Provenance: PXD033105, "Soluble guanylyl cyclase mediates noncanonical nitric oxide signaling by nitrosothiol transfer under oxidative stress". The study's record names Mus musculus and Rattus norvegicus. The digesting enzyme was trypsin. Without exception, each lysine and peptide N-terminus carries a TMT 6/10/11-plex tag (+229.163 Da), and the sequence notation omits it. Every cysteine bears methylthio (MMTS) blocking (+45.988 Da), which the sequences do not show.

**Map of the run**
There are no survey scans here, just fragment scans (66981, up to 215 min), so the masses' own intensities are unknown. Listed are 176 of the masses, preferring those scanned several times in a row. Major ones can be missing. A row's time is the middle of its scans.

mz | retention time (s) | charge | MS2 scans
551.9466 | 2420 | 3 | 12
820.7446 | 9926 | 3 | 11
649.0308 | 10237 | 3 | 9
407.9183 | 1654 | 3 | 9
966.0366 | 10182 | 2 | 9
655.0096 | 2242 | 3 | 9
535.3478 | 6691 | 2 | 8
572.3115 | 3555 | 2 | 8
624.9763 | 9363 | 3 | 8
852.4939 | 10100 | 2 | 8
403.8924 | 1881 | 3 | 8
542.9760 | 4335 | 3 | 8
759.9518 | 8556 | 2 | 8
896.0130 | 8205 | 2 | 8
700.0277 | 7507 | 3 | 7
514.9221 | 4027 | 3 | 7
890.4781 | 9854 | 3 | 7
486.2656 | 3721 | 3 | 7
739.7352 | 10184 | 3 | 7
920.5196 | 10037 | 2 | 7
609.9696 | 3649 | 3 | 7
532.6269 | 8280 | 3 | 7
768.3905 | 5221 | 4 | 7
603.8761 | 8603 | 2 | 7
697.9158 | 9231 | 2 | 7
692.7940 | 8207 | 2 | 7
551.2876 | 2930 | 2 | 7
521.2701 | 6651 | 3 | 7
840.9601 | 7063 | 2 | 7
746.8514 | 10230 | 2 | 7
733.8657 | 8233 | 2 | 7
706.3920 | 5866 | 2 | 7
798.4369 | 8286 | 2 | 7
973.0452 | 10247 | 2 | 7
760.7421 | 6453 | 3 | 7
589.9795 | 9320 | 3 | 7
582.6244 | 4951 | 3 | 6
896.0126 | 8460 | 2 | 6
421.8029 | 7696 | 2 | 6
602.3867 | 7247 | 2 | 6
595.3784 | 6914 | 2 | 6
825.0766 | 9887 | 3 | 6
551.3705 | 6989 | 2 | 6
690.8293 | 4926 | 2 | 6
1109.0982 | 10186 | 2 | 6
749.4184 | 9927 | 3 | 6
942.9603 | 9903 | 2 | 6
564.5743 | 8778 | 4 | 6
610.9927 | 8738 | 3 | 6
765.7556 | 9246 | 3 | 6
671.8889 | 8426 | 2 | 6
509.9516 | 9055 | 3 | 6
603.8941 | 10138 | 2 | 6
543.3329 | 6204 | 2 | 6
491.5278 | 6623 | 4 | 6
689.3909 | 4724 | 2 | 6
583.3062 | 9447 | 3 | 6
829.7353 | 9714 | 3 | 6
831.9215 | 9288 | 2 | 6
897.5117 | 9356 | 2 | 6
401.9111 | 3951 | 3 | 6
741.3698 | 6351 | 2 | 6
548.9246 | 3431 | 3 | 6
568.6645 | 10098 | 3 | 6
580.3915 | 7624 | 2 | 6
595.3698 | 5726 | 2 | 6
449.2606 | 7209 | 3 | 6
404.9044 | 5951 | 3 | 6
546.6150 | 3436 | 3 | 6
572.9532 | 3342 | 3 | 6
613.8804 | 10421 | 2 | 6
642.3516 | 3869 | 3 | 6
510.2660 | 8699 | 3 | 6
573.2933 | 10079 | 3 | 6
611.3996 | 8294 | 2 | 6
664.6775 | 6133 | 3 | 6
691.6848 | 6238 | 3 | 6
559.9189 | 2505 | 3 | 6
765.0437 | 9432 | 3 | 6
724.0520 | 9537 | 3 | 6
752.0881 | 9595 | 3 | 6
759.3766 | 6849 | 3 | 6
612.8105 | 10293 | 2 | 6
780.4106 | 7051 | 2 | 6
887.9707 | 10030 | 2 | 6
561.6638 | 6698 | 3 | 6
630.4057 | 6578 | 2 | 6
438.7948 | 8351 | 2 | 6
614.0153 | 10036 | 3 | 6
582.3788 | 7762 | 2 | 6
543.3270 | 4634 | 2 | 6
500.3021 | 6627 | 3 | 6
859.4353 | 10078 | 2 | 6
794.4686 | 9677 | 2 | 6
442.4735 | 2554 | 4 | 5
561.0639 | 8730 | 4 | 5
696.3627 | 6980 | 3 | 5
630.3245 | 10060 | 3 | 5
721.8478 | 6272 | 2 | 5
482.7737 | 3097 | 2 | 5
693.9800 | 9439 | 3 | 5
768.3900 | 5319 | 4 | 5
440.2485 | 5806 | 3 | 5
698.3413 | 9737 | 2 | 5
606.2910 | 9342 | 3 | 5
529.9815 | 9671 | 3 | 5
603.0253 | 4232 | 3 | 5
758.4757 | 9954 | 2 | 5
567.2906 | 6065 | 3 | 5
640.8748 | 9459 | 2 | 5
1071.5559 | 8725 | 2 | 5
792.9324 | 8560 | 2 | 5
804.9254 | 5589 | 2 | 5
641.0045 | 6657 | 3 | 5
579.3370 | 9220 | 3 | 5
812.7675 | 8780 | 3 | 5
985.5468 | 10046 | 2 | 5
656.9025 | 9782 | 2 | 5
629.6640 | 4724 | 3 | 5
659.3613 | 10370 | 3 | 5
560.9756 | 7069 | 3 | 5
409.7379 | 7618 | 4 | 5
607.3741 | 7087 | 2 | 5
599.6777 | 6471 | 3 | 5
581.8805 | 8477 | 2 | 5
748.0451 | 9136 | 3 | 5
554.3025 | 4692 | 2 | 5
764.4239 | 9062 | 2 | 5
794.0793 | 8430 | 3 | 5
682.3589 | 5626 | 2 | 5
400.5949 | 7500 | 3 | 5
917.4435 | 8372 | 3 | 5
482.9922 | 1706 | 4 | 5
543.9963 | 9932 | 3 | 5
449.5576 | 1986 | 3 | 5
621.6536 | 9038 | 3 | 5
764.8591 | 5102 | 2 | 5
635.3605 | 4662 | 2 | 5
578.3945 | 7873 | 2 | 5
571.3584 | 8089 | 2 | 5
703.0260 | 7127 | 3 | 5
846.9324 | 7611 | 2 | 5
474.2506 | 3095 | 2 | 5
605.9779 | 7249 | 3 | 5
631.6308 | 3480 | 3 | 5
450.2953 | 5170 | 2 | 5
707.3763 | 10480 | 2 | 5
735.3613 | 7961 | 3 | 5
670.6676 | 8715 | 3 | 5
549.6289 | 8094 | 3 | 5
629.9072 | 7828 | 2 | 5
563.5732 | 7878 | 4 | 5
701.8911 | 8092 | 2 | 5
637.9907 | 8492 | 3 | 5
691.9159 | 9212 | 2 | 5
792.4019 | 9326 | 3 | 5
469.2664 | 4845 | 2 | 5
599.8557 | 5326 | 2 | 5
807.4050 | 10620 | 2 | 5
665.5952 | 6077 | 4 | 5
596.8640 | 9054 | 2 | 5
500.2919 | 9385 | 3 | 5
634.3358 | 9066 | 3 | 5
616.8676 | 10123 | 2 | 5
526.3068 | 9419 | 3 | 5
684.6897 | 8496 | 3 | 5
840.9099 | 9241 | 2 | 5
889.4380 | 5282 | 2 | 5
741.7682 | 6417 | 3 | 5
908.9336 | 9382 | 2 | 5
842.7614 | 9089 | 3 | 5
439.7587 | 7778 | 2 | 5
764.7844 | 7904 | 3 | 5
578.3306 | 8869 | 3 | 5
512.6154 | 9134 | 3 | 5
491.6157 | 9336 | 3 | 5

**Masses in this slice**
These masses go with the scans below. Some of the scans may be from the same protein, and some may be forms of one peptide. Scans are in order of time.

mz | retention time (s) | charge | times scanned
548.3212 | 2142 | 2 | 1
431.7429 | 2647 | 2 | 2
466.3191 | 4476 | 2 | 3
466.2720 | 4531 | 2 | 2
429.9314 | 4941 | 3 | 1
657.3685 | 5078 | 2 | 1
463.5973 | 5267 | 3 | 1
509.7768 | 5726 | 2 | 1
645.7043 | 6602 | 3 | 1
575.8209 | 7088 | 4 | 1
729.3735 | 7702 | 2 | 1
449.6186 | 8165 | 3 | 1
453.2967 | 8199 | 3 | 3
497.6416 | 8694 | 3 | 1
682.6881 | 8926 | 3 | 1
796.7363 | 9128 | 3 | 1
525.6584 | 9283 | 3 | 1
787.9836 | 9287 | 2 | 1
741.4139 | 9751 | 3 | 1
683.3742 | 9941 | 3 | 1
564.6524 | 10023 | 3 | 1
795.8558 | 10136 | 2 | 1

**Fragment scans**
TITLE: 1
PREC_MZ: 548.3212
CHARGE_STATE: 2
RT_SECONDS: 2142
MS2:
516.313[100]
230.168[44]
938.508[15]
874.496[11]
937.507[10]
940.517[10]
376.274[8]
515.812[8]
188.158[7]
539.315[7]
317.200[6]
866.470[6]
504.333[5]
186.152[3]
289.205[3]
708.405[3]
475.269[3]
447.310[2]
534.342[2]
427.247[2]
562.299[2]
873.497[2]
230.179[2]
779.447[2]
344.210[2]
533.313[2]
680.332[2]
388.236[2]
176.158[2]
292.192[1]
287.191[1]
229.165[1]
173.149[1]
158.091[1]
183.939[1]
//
ID: SASSSAK
Match probability: 90%
Annotation:
mz,ion
376.274,y1
447.310,y2
534.342,y3
708.405,y5
779.447,y6
317.200,b1
388.236,b2
475.269,b3
562.299,b4
289.205,a1
539.315,precursor-18^2
230.168,intact tag

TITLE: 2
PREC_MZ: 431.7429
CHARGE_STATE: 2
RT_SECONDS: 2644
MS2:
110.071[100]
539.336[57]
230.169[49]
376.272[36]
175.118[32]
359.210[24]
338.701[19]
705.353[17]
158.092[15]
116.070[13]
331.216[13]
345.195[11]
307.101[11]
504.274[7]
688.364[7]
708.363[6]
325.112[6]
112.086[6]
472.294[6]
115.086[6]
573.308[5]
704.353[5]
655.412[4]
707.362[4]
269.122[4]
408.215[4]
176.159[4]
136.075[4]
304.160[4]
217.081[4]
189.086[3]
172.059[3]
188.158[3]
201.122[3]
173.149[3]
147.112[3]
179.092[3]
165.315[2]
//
ID: unknown

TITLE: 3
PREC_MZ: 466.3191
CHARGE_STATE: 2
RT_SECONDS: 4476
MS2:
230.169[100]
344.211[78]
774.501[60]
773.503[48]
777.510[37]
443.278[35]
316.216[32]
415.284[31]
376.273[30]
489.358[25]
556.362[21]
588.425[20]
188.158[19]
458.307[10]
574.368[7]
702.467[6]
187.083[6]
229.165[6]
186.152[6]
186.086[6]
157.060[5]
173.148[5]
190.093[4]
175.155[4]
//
ID: unknown

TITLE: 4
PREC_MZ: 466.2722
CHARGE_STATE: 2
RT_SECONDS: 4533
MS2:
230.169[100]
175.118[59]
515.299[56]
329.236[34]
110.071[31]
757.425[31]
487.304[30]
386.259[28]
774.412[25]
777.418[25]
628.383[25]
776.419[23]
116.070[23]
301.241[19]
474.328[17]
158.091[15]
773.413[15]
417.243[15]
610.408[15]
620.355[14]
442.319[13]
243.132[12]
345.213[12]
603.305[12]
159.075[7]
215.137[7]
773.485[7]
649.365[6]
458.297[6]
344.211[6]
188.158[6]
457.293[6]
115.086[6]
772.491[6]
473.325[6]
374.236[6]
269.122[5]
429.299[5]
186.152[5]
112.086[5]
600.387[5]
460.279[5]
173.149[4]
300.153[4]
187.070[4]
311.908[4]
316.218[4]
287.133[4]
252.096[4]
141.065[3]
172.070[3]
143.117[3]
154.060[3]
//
ID: not identified

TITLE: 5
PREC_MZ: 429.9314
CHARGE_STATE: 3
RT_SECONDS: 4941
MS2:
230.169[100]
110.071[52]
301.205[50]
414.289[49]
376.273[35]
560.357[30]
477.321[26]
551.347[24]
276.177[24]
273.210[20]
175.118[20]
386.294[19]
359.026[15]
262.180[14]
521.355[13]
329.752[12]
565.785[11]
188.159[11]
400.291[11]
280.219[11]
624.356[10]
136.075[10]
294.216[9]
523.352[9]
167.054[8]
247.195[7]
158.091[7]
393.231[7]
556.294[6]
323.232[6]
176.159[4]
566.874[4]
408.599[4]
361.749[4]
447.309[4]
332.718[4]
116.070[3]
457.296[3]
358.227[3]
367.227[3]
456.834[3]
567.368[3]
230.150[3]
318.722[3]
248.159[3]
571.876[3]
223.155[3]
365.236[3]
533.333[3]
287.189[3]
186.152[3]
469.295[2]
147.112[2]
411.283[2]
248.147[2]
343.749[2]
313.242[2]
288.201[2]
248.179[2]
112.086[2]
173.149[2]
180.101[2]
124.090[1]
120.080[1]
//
ID: ALHLM[Oxidation]TK
Match probability: 99%
Annotation:
mz,ion
376.273,y1
477.321,y2
624.356,y3
301.205,b1
414.289,b2
551.347,b3
276.177,b3^2
332.718,b4^2
560.357,y3-64
533.333,b3-18
273.210,a1
386.294,a2
523.352,a3
408.599,precursor-64^3
110.071,immonium H
230.169,intact tag

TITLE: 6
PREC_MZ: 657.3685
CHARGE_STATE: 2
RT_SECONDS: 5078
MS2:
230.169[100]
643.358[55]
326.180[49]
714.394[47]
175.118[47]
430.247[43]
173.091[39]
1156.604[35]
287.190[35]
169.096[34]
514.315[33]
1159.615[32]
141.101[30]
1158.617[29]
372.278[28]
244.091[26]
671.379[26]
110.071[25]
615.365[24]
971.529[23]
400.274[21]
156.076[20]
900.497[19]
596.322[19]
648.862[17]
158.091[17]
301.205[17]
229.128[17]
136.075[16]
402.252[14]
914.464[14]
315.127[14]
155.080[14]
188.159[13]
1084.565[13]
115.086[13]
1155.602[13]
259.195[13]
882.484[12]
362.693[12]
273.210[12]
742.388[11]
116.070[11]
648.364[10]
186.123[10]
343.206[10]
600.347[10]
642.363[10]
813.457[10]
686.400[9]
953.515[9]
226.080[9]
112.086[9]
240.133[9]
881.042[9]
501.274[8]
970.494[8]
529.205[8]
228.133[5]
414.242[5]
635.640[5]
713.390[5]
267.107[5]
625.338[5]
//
ID: GINEAVSAPAR
Match probability: 99%
Annotation:
mz,ion
175.118,y1
343.206,y3
414.242,y4
501.274,y5
600.347,y6
671.379,y7
914.464,y9
287.190,b1
400.274,b2
514.315,b3
643.358,b4
714.394,b5
813.457,b6
900.497,b7
971.529,b8
158.091,y1-17
229.128,y2-17
326.180,y3-17
882.484,b7-18
953.515,b8-18
259.195,a1
372.278,a2
615.365,a4
686.400,a5
648.364,precursor-18^2
141.101,internal-AP-28
169.096,internal-AP
226.080,internal-NE-18
228.133,internal-IN
240.133,internal-APA
244.091,internal-NE
315.127,internal-NEA
112.086,immonium R-17
230.169,intact tag

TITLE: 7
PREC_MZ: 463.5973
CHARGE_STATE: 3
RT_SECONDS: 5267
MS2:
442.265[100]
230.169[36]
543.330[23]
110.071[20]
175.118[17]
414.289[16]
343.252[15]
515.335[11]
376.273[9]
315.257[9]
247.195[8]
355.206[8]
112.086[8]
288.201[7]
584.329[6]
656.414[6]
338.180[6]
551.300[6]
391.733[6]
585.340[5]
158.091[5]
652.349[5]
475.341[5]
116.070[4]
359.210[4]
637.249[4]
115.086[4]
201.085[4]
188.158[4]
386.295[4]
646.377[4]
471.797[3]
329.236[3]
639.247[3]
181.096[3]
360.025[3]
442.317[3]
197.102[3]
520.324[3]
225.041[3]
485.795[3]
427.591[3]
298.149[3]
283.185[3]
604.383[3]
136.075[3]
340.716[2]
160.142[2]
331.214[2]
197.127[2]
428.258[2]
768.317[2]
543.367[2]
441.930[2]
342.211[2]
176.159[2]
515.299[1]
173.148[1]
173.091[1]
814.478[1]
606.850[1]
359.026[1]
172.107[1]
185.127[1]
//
ID: LAELTGRPM[Oxidation]R
Match probability: 98%
Annotation:
mz,ion
175.118,y1
343.252,b1
414.289,b2
543.330,b3
656.414,b4
814.478,b6
485.795,b7^2
158.091,y1-17
355.206,y3-64
315.257,a1
386.295,a2
515.335,a3
442.265,precursor-64^3
428.258,internal-LTGR
112.086,immonium R-17
230.169,intact tag

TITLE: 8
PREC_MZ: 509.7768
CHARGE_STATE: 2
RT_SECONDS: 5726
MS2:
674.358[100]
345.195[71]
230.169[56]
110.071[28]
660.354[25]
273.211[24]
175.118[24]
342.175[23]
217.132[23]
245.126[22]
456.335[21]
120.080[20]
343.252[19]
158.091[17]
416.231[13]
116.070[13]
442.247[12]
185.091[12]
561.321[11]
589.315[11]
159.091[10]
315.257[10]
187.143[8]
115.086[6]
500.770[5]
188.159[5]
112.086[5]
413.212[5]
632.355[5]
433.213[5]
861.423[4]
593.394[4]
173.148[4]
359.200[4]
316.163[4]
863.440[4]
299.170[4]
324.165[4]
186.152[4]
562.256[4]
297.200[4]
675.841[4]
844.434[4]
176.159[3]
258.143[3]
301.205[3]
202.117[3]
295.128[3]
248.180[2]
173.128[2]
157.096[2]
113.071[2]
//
ID: DPFAPSR
Match probability: 85%
Alternatives: none of these (prob. 15%)
Annotation:
mz,ion
175.118,y1
359.200,y3
674.358,y6
345.195,b1
442.247,b2
589.315,b3
660.354,b4
844.434,b6
158.091,y1-17
245.126,y2-17
342.175,y3-17
413.212,y4-17
561.321,a3
632.355,a4
500.770,precursor-18^2
157.096,internal-PS-28
185.091,internal-PS
316.163,internal-PFA
112.086,immonium R-17
120.080,immonium F
230.169,intact tag

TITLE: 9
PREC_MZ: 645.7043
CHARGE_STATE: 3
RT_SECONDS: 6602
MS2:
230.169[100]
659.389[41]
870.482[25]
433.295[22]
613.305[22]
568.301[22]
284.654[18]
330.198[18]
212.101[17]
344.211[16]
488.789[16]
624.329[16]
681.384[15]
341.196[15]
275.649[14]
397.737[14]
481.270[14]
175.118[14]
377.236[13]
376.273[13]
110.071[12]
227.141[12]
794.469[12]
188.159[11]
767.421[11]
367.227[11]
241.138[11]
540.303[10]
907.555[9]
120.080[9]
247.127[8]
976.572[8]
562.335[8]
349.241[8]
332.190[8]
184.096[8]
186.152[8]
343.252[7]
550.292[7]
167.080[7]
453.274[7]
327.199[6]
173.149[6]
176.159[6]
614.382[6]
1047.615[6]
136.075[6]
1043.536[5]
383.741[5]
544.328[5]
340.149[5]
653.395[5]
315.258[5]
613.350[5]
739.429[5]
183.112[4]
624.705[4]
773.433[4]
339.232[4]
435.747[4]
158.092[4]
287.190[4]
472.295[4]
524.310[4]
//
ID: NHSIILSAPNPEGK
Match probability: 99%
Annotation:
mz,ion
376.273,y1
433.295,y2
562.335,y3
659.389,y4
330.198,y4^2
773.433,y5
870.482,y6
435.747,y6^2
344.211,b1
481.270,b2
241.138,b2^2
568.301,b3
284.654,b3^2
681.384,b4
341.196,b4^2
794.469,b5
397.737,b5^2
907.555,b6
544.328,y3-18
550.292,b3-18
275.649,b3-18^2
332.190,b4-18^2
976.572,b7-18
488.789,b7-18^2
1047.615,b8-18
524.310,b8-18^2
453.274,a2
540.303,a3
212.101,internal-PN
110.071,immonium H
230.169,intact tag

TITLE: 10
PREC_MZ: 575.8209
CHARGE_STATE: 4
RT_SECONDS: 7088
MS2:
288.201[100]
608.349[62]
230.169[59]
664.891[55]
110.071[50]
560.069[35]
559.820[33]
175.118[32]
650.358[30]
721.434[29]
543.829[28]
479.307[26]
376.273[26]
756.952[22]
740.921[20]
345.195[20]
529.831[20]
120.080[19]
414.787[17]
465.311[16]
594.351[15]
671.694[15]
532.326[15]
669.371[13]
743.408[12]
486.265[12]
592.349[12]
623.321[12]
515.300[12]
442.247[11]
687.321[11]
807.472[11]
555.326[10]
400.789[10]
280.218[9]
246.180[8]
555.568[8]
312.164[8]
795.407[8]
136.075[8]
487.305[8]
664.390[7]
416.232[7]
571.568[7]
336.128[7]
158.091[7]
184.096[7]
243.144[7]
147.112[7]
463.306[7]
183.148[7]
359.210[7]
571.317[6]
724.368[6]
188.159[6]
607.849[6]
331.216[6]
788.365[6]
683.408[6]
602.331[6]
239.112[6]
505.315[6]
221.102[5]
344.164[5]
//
ID: KLQEEELLATHM[Oxidation]DIR
Match probability: 99%
Annotation:
mz,ion
175.118,y1
288.201,y2
687.321,y5
344.164,y5^2
788.365,y6
414.787,b3^2
479.307,b4^2
543.829,b5^2
608.349,b6^2
664.891,b7^2
721.434,b8^2
756.952,b9^2
807.472,b10^2
671.694,b13^3
158.091,y1-17
486.265,y4-64
623.321,y5-64
312.164,y5-64^2
724.368,y6-64
795.407,y7-64
559.820,precursor-64^4
571.317,precursor-18^4
571.568,precursor-17^4
221.102,internal-TH-18
239.112,internal-TH
110.071,immonium H
230.169,intact tag
560.069,precursor-64^4 13C

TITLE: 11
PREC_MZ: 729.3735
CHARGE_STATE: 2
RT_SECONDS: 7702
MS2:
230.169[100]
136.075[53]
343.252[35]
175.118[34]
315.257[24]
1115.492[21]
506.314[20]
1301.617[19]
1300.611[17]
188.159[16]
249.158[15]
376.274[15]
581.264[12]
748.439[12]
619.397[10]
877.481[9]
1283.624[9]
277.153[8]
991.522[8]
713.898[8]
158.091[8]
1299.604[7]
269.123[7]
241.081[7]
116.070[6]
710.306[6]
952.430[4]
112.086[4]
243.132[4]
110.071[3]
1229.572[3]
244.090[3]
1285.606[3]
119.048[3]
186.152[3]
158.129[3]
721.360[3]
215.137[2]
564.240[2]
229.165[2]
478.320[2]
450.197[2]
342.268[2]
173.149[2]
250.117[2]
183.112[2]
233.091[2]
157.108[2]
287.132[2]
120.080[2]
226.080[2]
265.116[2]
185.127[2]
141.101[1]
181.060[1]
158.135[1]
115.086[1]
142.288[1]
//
ID: IYLEENYER
Match probability: 99%
Annotation:
mz,ion
175.118,y1
581.264,y4
710.306,y5
952.430,y7
1115.492,y8
343.252,b1
506.314,b2
619.397,b3
748.439,b4
877.481,b5
991.522,b6
1283.624,b8
157.108,y1-18
158.091,y1-17
287.132,y2-17
450.197,y3-17
564.240,y4-17
315.257,a1
478.320,a2
215.137,internal-LE-28
226.080,internal-EN-18
243.132,internal-LE
244.090,internal-EN
249.158,internal-YL-28
277.153,internal-YL
112.086,immonium R-17
136.075,immonium Y
230.169,intact tag

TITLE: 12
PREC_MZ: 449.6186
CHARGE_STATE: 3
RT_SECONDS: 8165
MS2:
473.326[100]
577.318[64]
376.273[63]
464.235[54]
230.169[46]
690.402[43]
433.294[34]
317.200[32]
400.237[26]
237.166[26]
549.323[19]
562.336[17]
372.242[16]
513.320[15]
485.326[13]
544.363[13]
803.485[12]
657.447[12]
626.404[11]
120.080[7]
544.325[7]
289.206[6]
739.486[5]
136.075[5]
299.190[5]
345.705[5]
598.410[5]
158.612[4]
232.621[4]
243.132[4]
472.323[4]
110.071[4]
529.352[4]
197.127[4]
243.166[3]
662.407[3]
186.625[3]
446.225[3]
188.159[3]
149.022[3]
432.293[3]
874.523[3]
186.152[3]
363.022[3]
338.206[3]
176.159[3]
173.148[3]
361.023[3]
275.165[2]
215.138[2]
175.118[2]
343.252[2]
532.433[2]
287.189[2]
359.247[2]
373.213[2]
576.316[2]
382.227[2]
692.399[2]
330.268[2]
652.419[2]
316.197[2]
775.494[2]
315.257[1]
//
ID: SM[Oxidation]LLLAPK
Match probability: 99%
Annotation:
mz,ion
376.273,y1
473.326,y2
237.166,y2^2
544.363,y3
657.447,y4
317.200,b1
464.235,b2
577.318,b3
690.402,b4
803.485,b5
874.523,b6
359.247,y1-17
400.237,b2-64
446.225,b2-18
513.320,b3-64
626.404,b4-64
739.486,b5-64
289.206,a1
549.323,a3
662.407,a4
775.494,a5
230.169,intact tag

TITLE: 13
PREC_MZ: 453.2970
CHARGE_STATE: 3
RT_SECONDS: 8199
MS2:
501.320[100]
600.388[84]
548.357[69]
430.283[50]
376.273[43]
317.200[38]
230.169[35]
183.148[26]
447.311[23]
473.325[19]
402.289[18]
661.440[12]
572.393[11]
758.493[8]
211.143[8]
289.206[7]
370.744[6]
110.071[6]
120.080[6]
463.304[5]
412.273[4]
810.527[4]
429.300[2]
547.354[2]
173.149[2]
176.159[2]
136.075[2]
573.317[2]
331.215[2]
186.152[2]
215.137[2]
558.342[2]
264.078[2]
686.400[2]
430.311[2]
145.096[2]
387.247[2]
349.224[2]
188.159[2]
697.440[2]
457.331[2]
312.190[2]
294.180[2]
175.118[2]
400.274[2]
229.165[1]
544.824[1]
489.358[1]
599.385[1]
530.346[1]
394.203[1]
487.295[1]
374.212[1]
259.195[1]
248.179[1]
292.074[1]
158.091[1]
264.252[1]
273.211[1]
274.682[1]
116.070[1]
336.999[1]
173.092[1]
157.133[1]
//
ID: SLAVPITAK
Match probability: 99%
Annotation:
mz,ion
376.273,y1
447.311,y2
548.357,y3
274.682,y3^2
661.440,y4
758.493,y5
317.200,b1
430.283,b2
501.320,b3
600.388,b4
697.440,b5
810.527,b6
429.300,y2-18
530.346,y3-18
370.744,y5-18^2
412.273,b2-18
289.206,a1
402.289,a2
473.325,a3
572.393,a4
145.096,internal-TA-28
173.092,internal-TA
183.148,internal-PI-28
211.143,internal-PI
215.137,internal-IT
294.180,internal-PIT-18
312.190,internal-PIT
230.169,intact tag

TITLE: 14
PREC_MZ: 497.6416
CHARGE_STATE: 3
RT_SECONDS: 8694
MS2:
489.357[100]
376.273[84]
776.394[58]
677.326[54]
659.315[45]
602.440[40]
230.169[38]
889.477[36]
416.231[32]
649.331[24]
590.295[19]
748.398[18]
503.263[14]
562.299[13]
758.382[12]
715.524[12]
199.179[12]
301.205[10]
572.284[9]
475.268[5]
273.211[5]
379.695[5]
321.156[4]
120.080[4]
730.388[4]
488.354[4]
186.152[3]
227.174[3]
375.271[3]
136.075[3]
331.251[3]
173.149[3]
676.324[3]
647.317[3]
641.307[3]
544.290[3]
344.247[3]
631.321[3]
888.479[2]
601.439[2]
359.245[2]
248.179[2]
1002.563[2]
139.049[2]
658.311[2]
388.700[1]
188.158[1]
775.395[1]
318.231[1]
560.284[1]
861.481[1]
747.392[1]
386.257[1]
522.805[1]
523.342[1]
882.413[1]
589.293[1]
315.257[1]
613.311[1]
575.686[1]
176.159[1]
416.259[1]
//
ID: ADSSSVLIIK
Match probability: 99%
Annotation:
mz,ion
376.273,y1
489.357,y2
602.440,y3
715.524,y4
301.205,b1
416.231,b2
503.263,b3
590.295,b4
677.326,b5
776.394,b6
889.477,b7
1002.563,b8
359.245,y1-17
572.284,b4-18
659.315,b5-18
758.382,b6-18
273.211,a1
475.268,a3
562.299,a4
649.331,a5
748.398,a6
861.481,a7
199.179,internal-LI-28
227.174,internal-LI
230.169,intact tag

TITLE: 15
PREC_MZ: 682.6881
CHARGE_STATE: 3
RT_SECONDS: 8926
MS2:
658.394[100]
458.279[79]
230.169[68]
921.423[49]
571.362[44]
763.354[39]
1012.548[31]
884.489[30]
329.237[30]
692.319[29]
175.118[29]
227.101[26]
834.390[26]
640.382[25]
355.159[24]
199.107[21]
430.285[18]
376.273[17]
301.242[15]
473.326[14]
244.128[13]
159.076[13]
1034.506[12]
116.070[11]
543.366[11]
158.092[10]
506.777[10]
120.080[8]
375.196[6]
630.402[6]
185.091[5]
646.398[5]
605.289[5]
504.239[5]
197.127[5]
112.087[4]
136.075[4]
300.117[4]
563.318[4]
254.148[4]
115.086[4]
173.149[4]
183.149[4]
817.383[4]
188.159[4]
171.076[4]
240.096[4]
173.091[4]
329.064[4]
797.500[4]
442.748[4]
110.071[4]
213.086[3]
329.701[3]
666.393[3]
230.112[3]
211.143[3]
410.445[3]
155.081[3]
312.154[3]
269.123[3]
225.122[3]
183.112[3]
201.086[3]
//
ID: VEISPEQLSAASTEAER
Match probability: 99%
Annotation:
mz,ion
175.118,y1
375.196,y3
504.239,y4
605.289,y5
692.319,y6
763.354,y7
834.390,y8
921.423,y9
1034.506,y10
329.237,b1
458.279,b2
571.362,b3
658.394,b4
884.489,b6
1012.548,b7
158.092,y1-17
640.382,b4-18
301.242,a1
430.285,a2
543.366,a3
630.402,a4
159.076,internal-SA
173.091,internal-EA-28
185.091,internal-SP
199.107,internal-PE-28
201.086,internal-EA
227.101,internal-PE
230.112,internal-SAA
355.159,internal-PEQ
112.087,immonium R-17
230.169,intact tag

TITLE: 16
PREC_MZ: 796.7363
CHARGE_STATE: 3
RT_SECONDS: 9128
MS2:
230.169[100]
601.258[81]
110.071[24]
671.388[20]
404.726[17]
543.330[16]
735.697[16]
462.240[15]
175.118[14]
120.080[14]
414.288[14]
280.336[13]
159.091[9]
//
ID: ALEQHDCEIAQEIQEK
Match probability: 90%
Annotation:
mz,ion
414.288,b2
543.330,b3
671.388,b4
404.726,b5^2
462.240,b6^2
601.258,b8^2
110.071,immonium H
230.169,intact tag

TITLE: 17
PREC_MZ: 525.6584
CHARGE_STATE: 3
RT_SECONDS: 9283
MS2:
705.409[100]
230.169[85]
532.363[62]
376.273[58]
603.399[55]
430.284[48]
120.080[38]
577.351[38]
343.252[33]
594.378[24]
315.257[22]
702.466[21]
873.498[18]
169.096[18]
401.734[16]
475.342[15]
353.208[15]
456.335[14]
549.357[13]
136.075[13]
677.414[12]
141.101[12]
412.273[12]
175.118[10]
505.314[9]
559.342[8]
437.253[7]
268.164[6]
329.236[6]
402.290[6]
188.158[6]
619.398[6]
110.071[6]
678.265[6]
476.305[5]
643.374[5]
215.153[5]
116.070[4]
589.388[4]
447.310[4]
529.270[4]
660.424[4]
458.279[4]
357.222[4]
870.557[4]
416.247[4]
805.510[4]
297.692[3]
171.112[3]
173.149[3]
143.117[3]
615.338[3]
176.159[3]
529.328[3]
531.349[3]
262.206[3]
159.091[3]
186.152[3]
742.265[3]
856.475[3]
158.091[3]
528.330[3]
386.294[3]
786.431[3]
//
ID: ISFQPAVAGVK
Match probability: 99%
Annotation:
mz,ion
376.273,y1
475.342,y2
532.363,y3
603.399,y4
702.466,y5
870.557,y7
343.252,b1
430.284,b2
577.351,b3
705.409,b4
873.498,b6
412.273,b2-18
559.342,b3-18
856.475,b6-17
315.257,a1
402.290,a2
549.357,a3
677.414,a4
141.101,internal-PA-28
143.117,internal-AV-28
169.096,internal-PA
171.112,internal-AV
268.164,internal-PAV
120.080,immonium F
230.169,intact tag

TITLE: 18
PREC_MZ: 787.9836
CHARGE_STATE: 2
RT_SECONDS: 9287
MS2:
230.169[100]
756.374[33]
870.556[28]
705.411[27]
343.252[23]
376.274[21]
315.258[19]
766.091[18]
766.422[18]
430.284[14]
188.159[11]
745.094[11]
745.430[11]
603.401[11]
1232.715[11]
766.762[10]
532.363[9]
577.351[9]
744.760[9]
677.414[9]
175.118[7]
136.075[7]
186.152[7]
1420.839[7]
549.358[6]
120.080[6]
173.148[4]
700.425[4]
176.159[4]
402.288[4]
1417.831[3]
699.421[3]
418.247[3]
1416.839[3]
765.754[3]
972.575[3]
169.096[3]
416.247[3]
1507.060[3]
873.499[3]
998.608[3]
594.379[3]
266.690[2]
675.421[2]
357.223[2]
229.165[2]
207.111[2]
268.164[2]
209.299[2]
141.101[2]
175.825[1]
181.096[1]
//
Same neutral mass as scan 17, in a different charge state and at about the same time. The peaks in common include scan 17's b2, b3, b4, b6, y1, y3, y4 and y7.
ID: ISFQPAVAGVK
Match probability: 99%
Annotation:
mz,ion
376.274,y1
532.363,y3
603.401,y4
870.556,y7
998.608,y8
1232.715,y10
343.252,b1
430.284,b2
577.351,b3
705.411,b4
873.499,b6
972.575,b7
315.258,a1
402.288,a2
549.358,a3
677.414,a4
268.164,internal-PAV
120.080,immonium F
230.169,intact tag

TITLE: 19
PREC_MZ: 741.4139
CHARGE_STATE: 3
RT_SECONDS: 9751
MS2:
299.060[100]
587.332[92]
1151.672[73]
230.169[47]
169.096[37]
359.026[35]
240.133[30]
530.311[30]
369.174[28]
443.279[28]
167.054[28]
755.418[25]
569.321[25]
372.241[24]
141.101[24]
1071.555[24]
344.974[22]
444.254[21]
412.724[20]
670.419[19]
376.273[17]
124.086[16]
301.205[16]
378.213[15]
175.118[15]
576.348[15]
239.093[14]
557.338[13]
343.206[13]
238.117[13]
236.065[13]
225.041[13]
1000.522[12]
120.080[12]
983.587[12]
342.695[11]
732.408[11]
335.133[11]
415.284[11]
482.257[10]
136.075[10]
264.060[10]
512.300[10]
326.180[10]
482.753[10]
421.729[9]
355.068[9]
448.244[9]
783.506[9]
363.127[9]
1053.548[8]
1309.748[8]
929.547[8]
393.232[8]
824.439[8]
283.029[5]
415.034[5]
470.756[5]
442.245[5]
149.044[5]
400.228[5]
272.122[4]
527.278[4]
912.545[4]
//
ID: AAASGPASASAPAAEILLTPAR
Match probability: 99%
Annotation:
mz,ion
175.118,y1
343.206,y3
444.254,y4
557.338,y5
670.419,y6
783.506,y7
912.545,y8
983.587,y9
1151.672,y11
1309.748,y13
301.205,b1
372.241,b2
443.279,b3
530.311,b4
587.332,b5
755.418,b7
1000.522,b10
1071.555,b11
326.180,y3-17
512.300,b4-18
569.321,b5-18
824.439,b8-18
1053.548,b11-18
415.284,a3
141.101,internal-PA-28
169.096,internal-PA
240.133,internal-APA
272.122,internal-AAE
369.174,internal-PAAE
482.257,internal-PAAEI
230.169,intact tag

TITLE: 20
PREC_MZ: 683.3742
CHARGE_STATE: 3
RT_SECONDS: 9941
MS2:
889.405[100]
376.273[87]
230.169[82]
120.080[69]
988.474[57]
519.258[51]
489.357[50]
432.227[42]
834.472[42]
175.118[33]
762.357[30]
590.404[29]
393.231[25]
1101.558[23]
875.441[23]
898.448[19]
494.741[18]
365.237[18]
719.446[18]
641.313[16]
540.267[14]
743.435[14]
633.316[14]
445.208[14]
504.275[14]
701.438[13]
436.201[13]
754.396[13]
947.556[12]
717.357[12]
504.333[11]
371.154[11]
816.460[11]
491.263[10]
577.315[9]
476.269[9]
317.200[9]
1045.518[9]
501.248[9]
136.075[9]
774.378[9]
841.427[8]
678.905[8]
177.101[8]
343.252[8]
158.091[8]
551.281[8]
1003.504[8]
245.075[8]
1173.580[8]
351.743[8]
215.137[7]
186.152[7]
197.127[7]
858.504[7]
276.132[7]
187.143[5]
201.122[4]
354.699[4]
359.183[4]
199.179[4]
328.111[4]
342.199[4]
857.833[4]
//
ID: SDSPTGDVLLDETLK
Match probability: 99%
Annotation:
mz,ion
376.273,y1
489.357,y2
590.404,y3
719.446,y4
834.472,y5
947.556,y6
317.200,b1
432.227,b2
519.258,b3
717.357,b5
774.378,b6
889.405,b7
988.474,b8
1101.558,b9
701.438,y4-18
816.460,y5-18
501.248,b3-18
491.263,a3
187.143,internal-TL-28
197.127,internal-TL-18
215.137,internal-TL
245.075,internal-DE
342.199,internal-LLD
371.154,internal-PTGD
230.169,intact tag
Probable second peptide in the scan: YM[Oxidation]TISGFQIEETIDR (3+), giving y1 175.118, y4 504.275, b2 540.267, y5 633.316, b3 641.313, b4 754.396, y6 762.357, b5 841.427, y7 875.441, b6 898.448, y8 1003.504, b7 1045.518, b8 1173.580

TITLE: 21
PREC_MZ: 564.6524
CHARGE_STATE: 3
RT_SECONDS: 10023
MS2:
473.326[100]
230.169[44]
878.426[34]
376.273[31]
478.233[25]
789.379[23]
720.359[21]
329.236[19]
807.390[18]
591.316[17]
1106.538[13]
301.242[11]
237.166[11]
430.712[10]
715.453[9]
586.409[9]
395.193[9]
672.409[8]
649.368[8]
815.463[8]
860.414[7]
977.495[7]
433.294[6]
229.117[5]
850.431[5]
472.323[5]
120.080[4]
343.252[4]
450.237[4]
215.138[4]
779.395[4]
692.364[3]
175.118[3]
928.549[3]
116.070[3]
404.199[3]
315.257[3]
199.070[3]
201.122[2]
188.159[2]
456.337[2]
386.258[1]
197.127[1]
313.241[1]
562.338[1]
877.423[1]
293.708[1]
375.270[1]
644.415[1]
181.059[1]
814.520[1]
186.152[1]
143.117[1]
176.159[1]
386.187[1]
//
ID: VCLESAVELPK
Match probability: 99%
Annotation:
mz,ion
376.273,y1
473.326,y2
237.166,y2^2
586.409,y3
293.708,y3^2
715.453,y4
814.520,y5
329.236,b1
478.233,b2
591.316,b3
720.359,b4
807.390,b5
878.426,b6
977.495,b7
1106.538,b8
789.379,b5-18
860.414,b6-18
301.242,a1
450.237,a2
692.364,a4
779.395,a5
850.431,a6
201.122,internal-VE-28
229.117,internal-VE
230.169,intact tag

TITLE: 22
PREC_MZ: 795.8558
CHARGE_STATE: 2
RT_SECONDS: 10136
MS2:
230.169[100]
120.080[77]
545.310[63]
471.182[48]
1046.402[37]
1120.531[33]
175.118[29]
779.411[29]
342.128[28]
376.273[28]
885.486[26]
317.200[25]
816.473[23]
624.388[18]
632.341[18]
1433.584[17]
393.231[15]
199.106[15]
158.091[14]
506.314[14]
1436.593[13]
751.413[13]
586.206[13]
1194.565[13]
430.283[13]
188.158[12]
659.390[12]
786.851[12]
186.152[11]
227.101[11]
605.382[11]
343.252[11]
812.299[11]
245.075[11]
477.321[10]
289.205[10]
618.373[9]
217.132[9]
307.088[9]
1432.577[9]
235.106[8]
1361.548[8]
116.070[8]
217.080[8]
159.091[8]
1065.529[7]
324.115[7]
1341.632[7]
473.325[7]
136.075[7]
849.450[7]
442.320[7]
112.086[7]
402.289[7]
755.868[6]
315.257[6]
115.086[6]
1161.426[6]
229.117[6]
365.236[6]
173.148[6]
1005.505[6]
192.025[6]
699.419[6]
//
ID: SLDSFPEDFCR
Match probability: 99%
Annotation:
mz,ion
175.118,y1
324.115,y2
471.182,y3
586.206,y4
812.299,y6
1046.402,y8
1161.426,y9
317.200,b1
430.283,b2
545.310,b3
632.341,b4
779.411,b5
1005.505,b7
1120.531,b8
158.091,y1-17
307.088,y2-17
289.205,a1
402.289,a2
751.413,a5
786.851,precursor-18^2
199.106,internal-PE-28
217.080,internal-ED-28
227.101,internal-PE
229.117,internal-LD
235.106,internal-SF
245.075,internal-ED
342.128,internal-PED
112.086,immonium R-17
120.080,immonium F
230.169,intact tag

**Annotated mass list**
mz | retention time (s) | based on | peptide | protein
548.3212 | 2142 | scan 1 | SASSSAK | Ttn
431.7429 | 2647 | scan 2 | unknown | -
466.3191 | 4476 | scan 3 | unknown | -
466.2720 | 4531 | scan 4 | unknown | -
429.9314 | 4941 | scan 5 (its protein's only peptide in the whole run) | ALHLM[Oxidation]TK | Thg1l (rests on one peptide)
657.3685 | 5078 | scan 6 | GINEAVSAPAR | Ccdc50
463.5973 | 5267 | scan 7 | LAELTGRPM[Oxidation]R | Brcc3
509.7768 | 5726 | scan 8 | DPFAPSR | Scyl1
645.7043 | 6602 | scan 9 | NHSIILSAPNPEGK | Stx2
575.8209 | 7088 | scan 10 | KLQEEELLATHM[Oxidation]DIR | Ccdc50
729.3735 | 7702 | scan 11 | IYLEENYER | Itm2c
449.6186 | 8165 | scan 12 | SM[Oxidation]LLLAPK | Scyl1
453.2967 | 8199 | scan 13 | SLAVPITAK | Ttn
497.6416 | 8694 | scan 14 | ADSSSVLIIK | Ttn
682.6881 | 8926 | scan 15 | VEISPEQLSAASTEAER | Brcc3
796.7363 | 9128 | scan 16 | ALEQHDCEIAQEIQEK | Ccdc50
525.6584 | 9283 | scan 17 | ISFQPAVAGVK | Itm2c
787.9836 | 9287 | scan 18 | ISFQPAVAGVK | Itm2c
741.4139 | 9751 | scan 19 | AAASGPASASAPAAEILLTPAR | Itm2c
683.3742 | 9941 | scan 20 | SDSPTGDVLLDETLK | Golph3l
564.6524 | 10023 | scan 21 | VCLESAVELPK | Brcc3
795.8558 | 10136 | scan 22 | SLDSFPEDFCR | Scyl1

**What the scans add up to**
- Scans 1, 13 and 14: 3 peptides of Titin (Ttn, A0A8I5ZUN3, Rattus norvegicus). These scans cover residues 7648-7654, 19275-19284 and 23541-23549 of its 33800 residues.
- Scans 6, 10 and 16: 3 peptides of Coiled-coil domain-containing protein 50 (Ccdc50, Q810U0, Rattus norvegicus). These scans cover residues 79-94, 155-165 and 181-195 of its 305 residues.
- Scans 7, 15 and 21: 3 peptides of Lys-63-specific deubiquitinase BRCC36 (Brcc3, B2RYM5, Rattus norvegicus). These scans cover residues 90-116 and 202-212 of its 291 residues.
- Scans 8, 12 and 22: 3 peptides of N-terminal kinase-like protein (Scyl1, Q5M9F8, Rattus norvegicus). These scans cover residues 300-310, 411-418 and 478-484 of its 807 residues.
- Scans 11, 17, 18 and 19: 3 peptides of Integral membrane protein 2C (Itm2c, Q5PQL7, Rattus norvegicus). These scans cover residues 4-14, 21-42 and 122-130 of its 269 residues.